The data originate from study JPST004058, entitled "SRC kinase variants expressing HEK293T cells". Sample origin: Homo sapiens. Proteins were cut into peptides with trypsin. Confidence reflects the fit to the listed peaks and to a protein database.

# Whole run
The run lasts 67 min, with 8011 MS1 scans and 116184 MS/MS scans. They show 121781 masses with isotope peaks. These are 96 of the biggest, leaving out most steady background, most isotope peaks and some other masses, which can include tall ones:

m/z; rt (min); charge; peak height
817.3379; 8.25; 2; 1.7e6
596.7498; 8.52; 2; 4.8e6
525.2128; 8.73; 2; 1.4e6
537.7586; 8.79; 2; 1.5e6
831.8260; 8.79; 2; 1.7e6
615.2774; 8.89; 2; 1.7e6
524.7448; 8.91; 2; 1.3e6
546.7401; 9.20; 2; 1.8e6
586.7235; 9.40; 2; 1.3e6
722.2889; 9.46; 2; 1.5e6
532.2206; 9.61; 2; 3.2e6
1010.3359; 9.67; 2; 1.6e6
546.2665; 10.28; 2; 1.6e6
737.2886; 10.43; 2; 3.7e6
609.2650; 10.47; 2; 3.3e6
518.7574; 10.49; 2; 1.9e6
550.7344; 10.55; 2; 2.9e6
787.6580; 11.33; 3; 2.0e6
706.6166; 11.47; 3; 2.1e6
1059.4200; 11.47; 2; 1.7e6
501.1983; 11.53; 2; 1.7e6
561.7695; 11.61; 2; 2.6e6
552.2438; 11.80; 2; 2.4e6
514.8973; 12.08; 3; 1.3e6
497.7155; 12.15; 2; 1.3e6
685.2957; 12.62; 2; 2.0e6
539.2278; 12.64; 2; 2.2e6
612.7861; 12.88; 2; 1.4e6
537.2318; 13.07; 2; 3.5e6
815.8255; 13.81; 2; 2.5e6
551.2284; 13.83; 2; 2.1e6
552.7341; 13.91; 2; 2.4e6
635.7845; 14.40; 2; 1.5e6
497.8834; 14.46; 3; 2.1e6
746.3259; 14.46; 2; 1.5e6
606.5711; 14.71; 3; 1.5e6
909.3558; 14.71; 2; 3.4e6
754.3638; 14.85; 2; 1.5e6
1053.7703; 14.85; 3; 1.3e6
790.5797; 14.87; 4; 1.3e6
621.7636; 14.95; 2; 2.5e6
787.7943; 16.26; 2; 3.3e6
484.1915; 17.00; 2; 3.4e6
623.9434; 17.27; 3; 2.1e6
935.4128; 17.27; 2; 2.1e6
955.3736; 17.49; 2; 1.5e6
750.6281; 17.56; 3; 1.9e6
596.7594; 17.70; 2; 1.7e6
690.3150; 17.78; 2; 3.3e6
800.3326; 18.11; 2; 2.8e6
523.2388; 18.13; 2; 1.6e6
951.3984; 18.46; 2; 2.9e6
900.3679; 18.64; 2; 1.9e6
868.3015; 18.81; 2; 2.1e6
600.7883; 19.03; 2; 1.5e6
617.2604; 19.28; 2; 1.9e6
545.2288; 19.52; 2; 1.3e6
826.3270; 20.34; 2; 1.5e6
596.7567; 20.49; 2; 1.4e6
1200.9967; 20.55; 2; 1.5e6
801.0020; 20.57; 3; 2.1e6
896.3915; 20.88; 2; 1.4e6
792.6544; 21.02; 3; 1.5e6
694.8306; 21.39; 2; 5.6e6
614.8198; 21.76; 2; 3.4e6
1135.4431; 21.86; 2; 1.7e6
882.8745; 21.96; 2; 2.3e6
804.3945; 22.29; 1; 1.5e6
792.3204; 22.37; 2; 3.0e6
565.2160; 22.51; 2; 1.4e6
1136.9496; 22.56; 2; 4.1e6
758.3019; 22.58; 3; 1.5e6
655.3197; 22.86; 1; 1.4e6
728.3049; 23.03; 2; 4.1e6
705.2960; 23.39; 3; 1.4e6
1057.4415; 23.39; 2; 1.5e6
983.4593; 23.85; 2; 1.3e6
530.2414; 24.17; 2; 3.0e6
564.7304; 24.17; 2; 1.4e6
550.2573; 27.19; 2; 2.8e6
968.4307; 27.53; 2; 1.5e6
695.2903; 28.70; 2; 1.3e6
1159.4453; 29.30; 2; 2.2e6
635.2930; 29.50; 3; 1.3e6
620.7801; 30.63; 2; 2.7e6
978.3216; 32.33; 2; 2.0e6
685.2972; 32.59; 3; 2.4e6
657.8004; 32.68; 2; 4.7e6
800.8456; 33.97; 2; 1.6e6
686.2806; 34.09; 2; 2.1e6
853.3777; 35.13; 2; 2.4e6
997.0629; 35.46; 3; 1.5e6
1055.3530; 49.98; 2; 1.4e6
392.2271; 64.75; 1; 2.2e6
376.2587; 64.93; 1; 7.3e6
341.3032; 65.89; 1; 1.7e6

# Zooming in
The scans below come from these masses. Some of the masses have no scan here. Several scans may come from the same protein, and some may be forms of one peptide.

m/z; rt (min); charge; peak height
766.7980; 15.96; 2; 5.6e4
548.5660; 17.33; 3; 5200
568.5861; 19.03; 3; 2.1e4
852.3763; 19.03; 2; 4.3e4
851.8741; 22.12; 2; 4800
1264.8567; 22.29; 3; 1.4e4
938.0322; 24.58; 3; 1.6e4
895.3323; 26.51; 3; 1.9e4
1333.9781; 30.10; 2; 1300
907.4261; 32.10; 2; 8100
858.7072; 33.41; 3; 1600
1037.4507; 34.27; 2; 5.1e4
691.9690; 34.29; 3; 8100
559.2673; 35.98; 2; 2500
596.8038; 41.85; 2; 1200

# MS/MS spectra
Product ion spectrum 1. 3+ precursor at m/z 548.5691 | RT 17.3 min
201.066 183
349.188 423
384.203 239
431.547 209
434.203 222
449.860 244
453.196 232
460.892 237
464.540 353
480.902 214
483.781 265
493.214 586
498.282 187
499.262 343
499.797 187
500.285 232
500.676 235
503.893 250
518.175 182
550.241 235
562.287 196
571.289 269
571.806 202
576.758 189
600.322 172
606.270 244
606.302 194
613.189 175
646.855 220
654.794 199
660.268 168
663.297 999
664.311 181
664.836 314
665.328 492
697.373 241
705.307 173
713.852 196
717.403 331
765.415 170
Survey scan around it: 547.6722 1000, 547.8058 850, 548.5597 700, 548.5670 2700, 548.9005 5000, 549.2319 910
Candidate peptides: {"GC[Carbamidomethyl]TSSSSLS[Phospho]PPRGDR": "low, 50%", "GC[Carbamidomethyl]TS[Phospho]SSSLSPPRGDR": "very low, 10%", "GC[Carbamidomethyl]TSS[Phospho]SSLSPPRGDR": "very low, 10%", "GC[Carbamidomethyl]TSSS[Phospho]SLSPPRGDR": "very low, 10%"}
The doubt is over which residue is modified.
From: RNA-binding region-containing protein 3 (RNPC3, Q96LT9), if the peptide is right
Peaks accounted for, assuming the first:
201.066 183 none
349.188 423 y6(2+)
384.203 239 none
431.547 209 none
434.203 222 none
449.860 244 none
453.196 232 none
460.892 237 none
464.540 353 none
480.902 214 none
483.781 265 none
493.214 586 none
498.282 187 none
499.262 343 none
499.797 187 none
500.285 232 none
500.676 235 none
503.893 250 none
518.175 182 none
550.241 235 none
562.287 196 none
571.289 269 none
571.806 202 none
576.758 189 none
600.322 172 y5
606.270 244 none
606.302 194 none
613.189 175 none
646.855 220 none
654.794 199 y12-NH3(2+)
660.268 168 none
663.297 999 y12(2+)
664.311 181 none
664.836 314 y13-H3PO4(2+)
665.328 492 none
697.373 241 y6
705.307 173 y13-NH3(2+)
713.852 196 none
717.403 331 none
765.415 170 none

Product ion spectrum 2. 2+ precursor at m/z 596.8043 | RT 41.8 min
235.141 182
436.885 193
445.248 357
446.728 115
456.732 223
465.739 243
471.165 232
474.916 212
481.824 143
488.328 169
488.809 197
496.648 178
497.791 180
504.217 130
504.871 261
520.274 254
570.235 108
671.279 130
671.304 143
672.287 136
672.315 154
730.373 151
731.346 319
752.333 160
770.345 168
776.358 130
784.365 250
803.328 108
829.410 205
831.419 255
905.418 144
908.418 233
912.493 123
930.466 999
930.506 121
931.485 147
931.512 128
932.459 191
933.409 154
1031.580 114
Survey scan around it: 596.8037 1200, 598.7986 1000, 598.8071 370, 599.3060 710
Candidate peptides: {"YVTVY[Phospho]NLIK": "high, 85%"}
From: Ubiquitin carboxyl-terminal hydrolase 8 (USP8, P40818)
Peaks accounted for:
235.141 182 a2
436.885 193 none
445.248 357 b4-H2O
446.728 115 none
456.732 223 y7-H2O(2+)
465.739 243 y7(2+)
471.165 232 int. Y[Phospho]NL
474.916 212 none
481.824 143 none
488.328 169 none
488.809 197 none
496.648 178 none
497.791 180 none
504.217 130 none
504.871 261 none
520.274 254 none
570.235 108 int. VY[Phospho]NL
671.279 130 none
671.304 143 none
672.287 136 none
672.315 154 none
730.373 151 none
731.346 319 none
752.333 160 none
770.345 168 none
776.358 130 none
784.365 250 none
803.328 108 none
829.410 205 y6
831.419 255 none
905.418 144 a7
908.418 233 none
912.493 123 none
930.466 999 y7
930.506 121 none
931.485 147 none
931.512 128 none
932.459 191 none
933.409 154 b7
1031.580 114 none

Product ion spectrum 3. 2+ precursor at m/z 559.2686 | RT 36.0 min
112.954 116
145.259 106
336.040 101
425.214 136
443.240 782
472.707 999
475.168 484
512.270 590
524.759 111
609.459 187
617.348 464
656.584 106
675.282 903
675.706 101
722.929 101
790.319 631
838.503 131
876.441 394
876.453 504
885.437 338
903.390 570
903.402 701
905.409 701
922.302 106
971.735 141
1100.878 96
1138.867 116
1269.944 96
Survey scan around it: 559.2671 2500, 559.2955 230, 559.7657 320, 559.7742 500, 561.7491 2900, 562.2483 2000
Candidate peptides: {"TLLDISGY[Phospho]R": "very high, 99%"}
From: Protein Smaug homolog 1 (SAMD4A, Q9UPU9)
Peaks accounted for:
112.954 116 none
145.259 106 none
336.040 101 none
425.214 136 none
443.240 782 none
472.707 999 none
475.168 484 y3
512.270 590 none
524.759 111 none
609.459 187 none
617.348 464 none
656.584 106 none
675.282 903 y5
675.706 101 none
722.929 101 none
790.319 631 y6
838.503 131 none
876.441 394 none
876.453 504 none
885.437 338 none
903.390 570 none
903.402 701 y7
905.409 701 none
922.302 106 none
971.735 141 none
1100.878 96 none
1138.867 116 none
1269.944 96 none

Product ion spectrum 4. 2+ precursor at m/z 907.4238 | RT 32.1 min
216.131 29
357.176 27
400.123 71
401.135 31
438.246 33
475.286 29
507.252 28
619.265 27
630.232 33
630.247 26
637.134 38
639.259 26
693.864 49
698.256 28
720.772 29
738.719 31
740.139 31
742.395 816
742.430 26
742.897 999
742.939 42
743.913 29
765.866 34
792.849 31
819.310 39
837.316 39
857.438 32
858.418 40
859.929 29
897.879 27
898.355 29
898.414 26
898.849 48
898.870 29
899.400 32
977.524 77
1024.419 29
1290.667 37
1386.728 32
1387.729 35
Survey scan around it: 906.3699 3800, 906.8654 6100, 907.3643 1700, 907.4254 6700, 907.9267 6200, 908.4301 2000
Candidate peptides: {"YS[Phospho]PPPQSPELYVAASK": "low, 50%", "Y[Phospho]SPPPQSPELYVAASK": "low, 40%"}
The doubt is over which residue is modified.
From: N-alpha-acetyltransferase 35, NatC auxiliary subunit (NAA35, Q5VZE5)
Peaks accounted for, assuming the first:
216.131 29 y2-H2O
357.176 27 none
400.123 71 a3
401.135 31 none
438.246 33 none
475.286 29 y5
507.252 28 int. PPPQS
619.265 27 none
630.232 33 none
630.247 26 none
637.134 38 none
639.259 26 none
693.864 49 y13(2+)
698.256 28 none
720.772 29 none
738.719 31 none
740.139 31 none
742.395 816 y14(2+)
742.430 26 none
742.897 999 y14(2+)+i
742.939 42 none
743.913 29 none
765.866 34 none
792.849 31 none
819.310 39 b7-H2O
837.316 39 b7
857.438 32 none
858.418 40 none
859.929 29 none
897.879 27 none
898.355 29 none
898.414 26 p-H2O(2+)
898.849 48 none
898.870 29 none
899.400 32 none
977.524 77 y9
1024.419 29 none
1290.667 37 none
1386.728 32 y13
1387.729 35 y13+i

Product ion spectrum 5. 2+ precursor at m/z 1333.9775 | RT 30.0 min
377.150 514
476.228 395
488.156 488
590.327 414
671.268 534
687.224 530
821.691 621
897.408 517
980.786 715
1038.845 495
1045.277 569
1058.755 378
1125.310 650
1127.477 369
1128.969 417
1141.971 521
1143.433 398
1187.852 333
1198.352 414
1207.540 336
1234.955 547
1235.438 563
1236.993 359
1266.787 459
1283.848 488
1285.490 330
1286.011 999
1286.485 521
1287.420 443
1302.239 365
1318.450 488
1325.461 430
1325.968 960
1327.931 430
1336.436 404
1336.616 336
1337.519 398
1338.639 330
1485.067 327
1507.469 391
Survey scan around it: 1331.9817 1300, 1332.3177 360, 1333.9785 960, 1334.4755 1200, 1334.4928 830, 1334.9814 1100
Candidate peptides: {"[Gln->pyro-Glu]-QQHVISTEEGDMMETNS[Phospho]T[Phospho]DDEK": "very low, 20%", "[Gln->pyro-Glu]-QQHVISTEEGDMMET[Phospho]NS[Phospho]TDDEK": "very low, 20%", "[Gln->pyro-Glu]-QQHVISTEEGDMMET[Phospho]NST[Phospho]DDEK": "very low, 10%"}
The doubt is over which residue is modified.
From: Histone deacetylase complex subunit SAP130 (SAP130, Q9H0E3), if the peptide is right
Peaks accounted for, assuming the first:
377.150 514 b3
476.228 395 b4
488.156 488 none
590.327 414 none
671.268 534 none
687.224 530 y5
821.691 621 none
897.408 517 none
980.786 715 none
1038.845 495 none
1045.277 569 none
1058.755 378 none
1125.310 650 none
1127.477 369 none
1128.969 417 none
1141.971 521 none
1143.433 398 none
1187.852 333 none
1198.352 414 y9
1207.540 336 b11
1234.955 547 none
1235.438 563 none
1236.993 359 none
1266.787 459 none
1283.848 488 none
1285.490 330 none
1286.011 999 none
1286.485 521 none
1287.420 443 none
1302.239 365 none
1318.450 488 none
1325.461 430 p-NH3(2+)
1325.968 960 p-NH3(2+)+i
1327.931 430 none
1336.436 404 none
1336.616 336 none
1337.519 398 none
1338.639 330 none
1485.067 327 none
1507.469 391 none

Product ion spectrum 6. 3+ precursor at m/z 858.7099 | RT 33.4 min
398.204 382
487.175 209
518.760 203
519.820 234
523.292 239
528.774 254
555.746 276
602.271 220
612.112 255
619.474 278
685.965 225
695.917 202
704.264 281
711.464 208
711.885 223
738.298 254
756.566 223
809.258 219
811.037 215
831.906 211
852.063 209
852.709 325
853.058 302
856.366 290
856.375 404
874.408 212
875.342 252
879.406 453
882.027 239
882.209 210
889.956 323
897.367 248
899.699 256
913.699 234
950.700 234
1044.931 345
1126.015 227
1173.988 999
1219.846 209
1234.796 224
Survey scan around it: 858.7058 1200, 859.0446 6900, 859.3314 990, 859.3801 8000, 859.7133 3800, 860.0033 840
Candidate peptides: {"VQSTAFFSGDQASTDKEEDY[Phospho]IR": "very low, 35%", "VQSTAFFSGDQAS[Phospho]TDKEEDYIR": "very low, 10%", "VQSTAFFSGDQAST[Phospho]DKEEDYIR": "very low, 5%"}
The doubt is over which residue is modified.
From: Ribonuclease H2 subunit B (RNASEH2B, Q5TBB1), if the peptide is right
Peaks accounted for, assuming the first:
398.204 382 b4-H2O
487.175 209 none
518.760 203 none
519.820 234 none
523.292 239 none
528.774 254 none
555.746 276 none
602.271 220 none
612.112 255 none
619.474 278 none
685.965 225 none
695.917 202 none
704.264 281 none
711.464 208 none
711.885 223 none
738.298 254 none
756.566 223 none
809.258 219 none
811.037 215 none
831.906 211 none
852.063 209 none
852.709 325 p-H2O(3+)
853.058 302 none
856.366 290 none
856.375 404 none
874.408 212 none
875.342 252 none
879.406 453 none
882.027 239 none
882.209 210 none
889.956 323 none
897.367 248 y15(2+)
899.699 256 none
913.699 234 none
950.700 234 none
1044.931 345 none
1126.015 227 none
1173.988 999 y20(2+)
1219.846 209 none
1234.796 224 none

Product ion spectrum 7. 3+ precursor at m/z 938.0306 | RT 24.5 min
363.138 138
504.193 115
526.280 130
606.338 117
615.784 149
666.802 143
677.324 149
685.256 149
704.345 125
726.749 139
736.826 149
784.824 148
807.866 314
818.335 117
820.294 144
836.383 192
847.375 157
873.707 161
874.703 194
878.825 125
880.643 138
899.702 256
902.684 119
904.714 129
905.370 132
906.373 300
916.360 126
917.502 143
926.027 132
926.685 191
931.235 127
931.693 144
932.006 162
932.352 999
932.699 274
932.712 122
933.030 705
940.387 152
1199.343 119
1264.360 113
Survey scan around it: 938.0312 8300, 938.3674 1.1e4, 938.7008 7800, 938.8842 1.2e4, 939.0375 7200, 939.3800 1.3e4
Candidate peptides: {"KQQHVISTEEGDMMET[Phospho]NS[Phospho]TDDEK": "very low, 30%", "KQQHVISTEEGDMMETNS[Phospho]T[Phospho]DDEK": "very low, 15%", "KQQHVISTEEGDMMET[Phospho]NST[Phospho]DDEK": "very low, 10%"}
The doubt is over which residue is modified.
From: Histone deacetylase complex subunit SAP130 (SAP130, Q9H0E3), if the peptide is right
Peaks accounted for, assuming the first:
363.138 138 none
504.193 115 none
526.280 130 b9(2+)
606.338 117 none
615.784 149 none
666.802 143 none
677.324 149 none
685.256 149 none
704.345 125 none
726.749 139 none
736.826 149 none
784.824 148 none
807.866 314 b14(2+)
818.335 117 none
820.294 144 none
836.383 192 none
847.375 157 none
873.707 161 none
874.703 194 none
878.825 125 none
880.643 138 none
899.702 256 none
902.684 119 none
904.714 129 none
905.370 132 p-H3PO4(3+)
906.373 300 none
916.360 126 none
917.502 143 none
926.027 132 none
926.685 191 none
931.235 127 none
931.693 144 none
932.006 162 none
932.352 999 p-NH3(3+)
932.699 274 none
932.712 122 none
933.030 705 none
940.387 152 none
1199.343 119 none
1264.360 113 none

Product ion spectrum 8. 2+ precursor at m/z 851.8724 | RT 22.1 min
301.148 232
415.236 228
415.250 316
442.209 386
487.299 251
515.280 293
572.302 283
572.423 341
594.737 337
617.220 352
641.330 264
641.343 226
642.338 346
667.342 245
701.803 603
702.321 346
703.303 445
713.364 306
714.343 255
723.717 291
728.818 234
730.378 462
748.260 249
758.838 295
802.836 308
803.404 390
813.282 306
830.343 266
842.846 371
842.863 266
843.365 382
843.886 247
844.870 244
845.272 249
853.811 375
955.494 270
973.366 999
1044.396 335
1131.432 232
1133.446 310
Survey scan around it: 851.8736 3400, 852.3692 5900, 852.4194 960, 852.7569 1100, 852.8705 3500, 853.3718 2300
Candidate peptides: {"SNVLTGSAPQQDY[Phospho]DK": "high, 90%"}
From: Zinc finger protein 532 (ZNF532, Q9HCE3)
Peaks accounted for:
301.148 232 b3
415.236 228 none
415.250 316 none
442.209 386 none
487.299 251 none
515.280 293 b5
572.302 283 b6
572.423 341 none
594.737 337 y10(2+)
617.220 352 none
641.330 264 b7-H2O
641.343 226 none
642.338 346 none
667.342 245 none
701.803 603 y12(2+)
702.321 346 none
703.303 445 none
713.364 306 none
714.343 255 none
723.717 291 none
728.818 234 none
730.378 462 b8
748.260 249 y5
758.838 295 none
802.836 308 none
803.404 390 none
813.282 306 none
830.343 266 none
842.846 371 none
842.863 266 p-H2O(2+)
843.365 382 p-NH3(2+)
843.886 247 none
844.870 244 none
845.272 249 none
853.811 375 none
955.494 270 b10
973.366 999 y7
1044.396 335 y8
1131.432 232 y9
1133.446 310 none

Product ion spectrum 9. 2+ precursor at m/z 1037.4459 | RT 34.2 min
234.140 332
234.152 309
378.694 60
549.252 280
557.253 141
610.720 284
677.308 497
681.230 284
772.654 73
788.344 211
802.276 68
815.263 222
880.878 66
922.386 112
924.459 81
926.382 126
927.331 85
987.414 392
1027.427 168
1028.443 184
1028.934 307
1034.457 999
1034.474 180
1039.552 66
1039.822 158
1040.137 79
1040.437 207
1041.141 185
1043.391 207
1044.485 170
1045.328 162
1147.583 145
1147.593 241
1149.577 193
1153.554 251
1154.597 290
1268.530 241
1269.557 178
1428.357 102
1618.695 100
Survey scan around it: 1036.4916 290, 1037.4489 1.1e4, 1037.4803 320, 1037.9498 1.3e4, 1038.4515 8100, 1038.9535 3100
Candidate peptides: {"[Gln->pyro-Glu]-QDTKY[Phospho]DLILDEQAEDSK": "high, 90%"}
From: Peptidyl-prolyl cis-trans isomerase-like 4 (PPIL4, Q8WUA2)
Peaks accounted for:
234.140 332 y2
234.152 309 none
378.694 60 none
549.252 280 y5
557.253 141 none
610.720 284 none
677.308 497 y6
681.230 284 b5-H2O
772.654 73 none
788.344 211 y7-H2O
802.276 68 none
815.263 222 none
880.878 66 none
922.386 112 none
924.459 81 none
926.382 126 none
927.331 85 b7
987.414 392 none
1027.427 168 none
1028.443 184 p-H2O(2+)
1028.934 307 p-NH3(2+)
1034.457 999 y9
1034.474 180 none
1039.552 66 none
1039.822 158 none
1040.137 79 none
1040.437 207 b8
1041.141 185 none
1043.391 207 none
1044.485 170 none
1045.328 162 none
1147.583 145 none
1147.593 241 none
1149.577 193 none
1153.554 251 none
1154.597 290 none
1268.530 241 b10
1269.557 178 none
1428.357 102 none
1618.695 100 y13

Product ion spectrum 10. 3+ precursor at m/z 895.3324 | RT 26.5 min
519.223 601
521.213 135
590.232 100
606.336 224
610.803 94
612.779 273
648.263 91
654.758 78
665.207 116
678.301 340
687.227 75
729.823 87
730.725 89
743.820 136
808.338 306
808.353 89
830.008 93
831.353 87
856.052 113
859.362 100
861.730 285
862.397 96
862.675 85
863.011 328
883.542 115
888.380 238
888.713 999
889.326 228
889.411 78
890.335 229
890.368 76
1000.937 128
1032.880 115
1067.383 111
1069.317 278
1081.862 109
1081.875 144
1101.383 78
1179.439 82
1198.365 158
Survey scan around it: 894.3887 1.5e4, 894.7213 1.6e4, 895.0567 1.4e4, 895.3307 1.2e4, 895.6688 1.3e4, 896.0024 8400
Candidate peptides: {"QQHVISTEEGDMMETNS[Phospho]T[Phospho]DDEK": "low, 55%", "QQHVISTEEGDMMET[Phospho]NST[Phospho]DDEK": "very low, 20%", "QQHVISTEEGDMMET[Phospho]NS[Phospho]TDDEK": "very low, 10%"}
The doubt is over which residue is modified.
From: Histone deacetylase complex subunit SAP130 (SAP130, Q9H0E3)
Peaks accounted for, assuming the first:
519.223 601 none
521.213 135 none
590.232 100 none
606.336 224 b5
610.803 94 none
612.779 273 b11(2+)
648.263 91 none
654.758 78 none
665.207 116 y10(2+)
678.301 340 b12(2+)
687.227 75 y5
729.823 87 none
730.725 89 y11(2+)
743.820 136 b13(2+)
808.338 306 b14(2+)
808.353 89 none
830.008 93 none
831.353 87 none
856.052 113 none
859.362 100 none
861.730 285 none
862.397 96 none
862.675 85 p-H3PO4(3+)
863.011 328 none
883.542 115 none
888.380 238 none
888.713 999 none
889.326 228 p-H2O(3+)
889.411 78 none
890.335 229 none
890.368 76 none
1000.937 128 none
1032.880 115 none
1067.383 111 none
1069.317 278 y8
1081.862 109 none
1081.875 144 none
1101.383 78 none
1179.439 82 none
1198.365 158 y9

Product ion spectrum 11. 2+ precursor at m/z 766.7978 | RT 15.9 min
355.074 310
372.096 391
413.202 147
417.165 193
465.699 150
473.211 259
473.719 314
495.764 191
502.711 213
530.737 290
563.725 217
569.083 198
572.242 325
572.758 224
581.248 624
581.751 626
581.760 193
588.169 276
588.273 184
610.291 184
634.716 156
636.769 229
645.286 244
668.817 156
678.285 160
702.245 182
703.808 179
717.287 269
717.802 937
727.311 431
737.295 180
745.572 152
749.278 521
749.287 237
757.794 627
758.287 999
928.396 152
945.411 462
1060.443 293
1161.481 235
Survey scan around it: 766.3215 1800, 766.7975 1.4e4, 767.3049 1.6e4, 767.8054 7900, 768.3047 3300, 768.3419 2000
Candidate peptides: {"Y[Phospho]QTDLY[Phospho]ERER": "high, 90%"}
From: Peptidyl-prolyl cis-trans isomerase-like 4 (PPIL4, Q8WUA2)
Peaks accounted for:
355.074 310 b2-NH3
372.096 391 b2
413.202 147 none
417.165 193 none
465.699 150 none
473.211 259 y6(2+)
473.719 314 none
495.764 191 none
502.711 213 none
530.737 290 y7(2+)
563.725 217 none
569.083 198 none
572.242 325 y8-H2O(2+)
572.758 224 none
581.248 624 y8(2+)
581.751 626 y8(2+)+i
581.760 193 none
588.169 276 b4
588.273 184 none
610.291 184 none
634.716 156 none
636.769 229 y9-NH3(2+)
645.286 244 y9(2+)
668.817 156 none
678.285 160 none
702.245 182 none
703.808 179 none
717.287 269 none
717.802 937 p-H3PO4(2+)
727.311 431 none
737.295 180 none
745.572 152 none
749.278 521 none
749.287 237 none
757.794 627 p-H2O(2+)
758.287 999 p-NH3(2+)
928.396 152 y6-NH3
945.411 462 y6
1060.443 293 y7
1161.481 235 y8

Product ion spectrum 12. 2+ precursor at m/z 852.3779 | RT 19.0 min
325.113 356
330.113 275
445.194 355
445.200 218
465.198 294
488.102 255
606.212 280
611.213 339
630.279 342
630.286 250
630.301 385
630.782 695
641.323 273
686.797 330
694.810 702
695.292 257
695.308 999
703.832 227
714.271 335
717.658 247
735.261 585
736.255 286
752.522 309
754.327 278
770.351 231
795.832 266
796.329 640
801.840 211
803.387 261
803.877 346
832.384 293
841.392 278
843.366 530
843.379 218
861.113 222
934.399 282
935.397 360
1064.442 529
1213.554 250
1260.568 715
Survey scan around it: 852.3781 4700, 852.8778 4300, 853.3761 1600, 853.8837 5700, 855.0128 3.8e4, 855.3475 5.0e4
Candidate peptides: {"LSDEPVEAKEDY[Phospho]TK": "very high, 99%"}
From: Ribonuclease H2 subunit B (RNASEH2B, Q5TBB1)
Peaks accounted for:
325.113 356 none
330.113 275 none
445.194 355 b4
445.200 218 none
465.198 294 none
488.102 255 none
606.212 280 y4
611.213 339 none
630.279 342 y10(2+)
630.286 250 none
630.301 385 none
630.782 695 none
641.323 273 b6
686.797 330 none
694.810 702 y11(2+)
695.292 257 none
695.308 999 y11(2+)+i
703.832 227 none
714.271 335 none
717.658 247 none
735.261 585 y5
736.255 286 none
752.522 309 none
754.327 278 none
770.351 231 b7
795.832 266 y13(2+)
796.329 640 none
801.840 211 none
803.387 261 p-H3PO4(2+)
803.877 346 none
832.384 293 none
841.392 278 b8
843.366 530 p-H2O(2+)
843.379 218 none
861.113 222 none
934.399 282 y7
935.397 360 none
1064.442 529 none
1213.554 250 b11
1260.568 715 none

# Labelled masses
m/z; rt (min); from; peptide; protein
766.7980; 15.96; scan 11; Y[Phospho]QTDLY[Phospho]ERER; PPIL4
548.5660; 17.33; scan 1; GC[Carbamidomethyl]TSSSSLS[Phospho]PPRGDR (uncertain); RNPC3, if the peptide is right
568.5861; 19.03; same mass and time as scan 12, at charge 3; LSDEPVEAKEDY[Phospho]TK; RNASEH2B
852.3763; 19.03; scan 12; LSDEPVEAKEDY[Phospho]TK; RNASEH2B
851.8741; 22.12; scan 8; SNVLTGSAPQQDY[Phospho]DK; ZNF532
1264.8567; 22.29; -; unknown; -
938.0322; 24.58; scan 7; KQQHVISTEEGDMMET[Phospho]NS[Phospho]TDDEK (only a guess); SAP130, if the peptide is right
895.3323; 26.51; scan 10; QQHVISTEEGDMMETNS[Phospho]T[Phospho]DDEK (site uncertain); SAP130
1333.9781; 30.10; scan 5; [Gln->pyro-Glu]-QQHVISTEEGDMMETNS[Phospho]T[Phospho]DDEK (only a guess); SAP130, if the peptide is right
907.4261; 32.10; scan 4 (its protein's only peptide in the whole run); YS[Phospho]PPPQSPELYVAASK (site uncertain); NAA35 (rests on one peptide)
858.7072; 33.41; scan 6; VQSTAFFSGDQASTDKEEDY[Phospho]IR (only a guess); RNASEH2B, if the peptide is right
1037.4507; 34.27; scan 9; [Gln->pyro-Glu]-QDTKY[Phospho]DLILDEQAEDSK; PPIL4
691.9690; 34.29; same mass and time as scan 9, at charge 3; [Gln->pyro-Glu]-QDTKY[Phospho]DLILDEQAEDSK; PPIL4
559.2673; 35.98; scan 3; TLLDISGY[Phospho]R; SAMD4A
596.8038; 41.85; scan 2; YVTVY[Phospho]NLIK; USP8

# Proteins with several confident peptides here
- Scans 9 and 11: 2 peptides of Peptidyl-prolyl cis-trans isomerase-like 4 (PPIL4, Q8WUA2). These scans cover residues 359-375 and 461-470 of its 492 residues.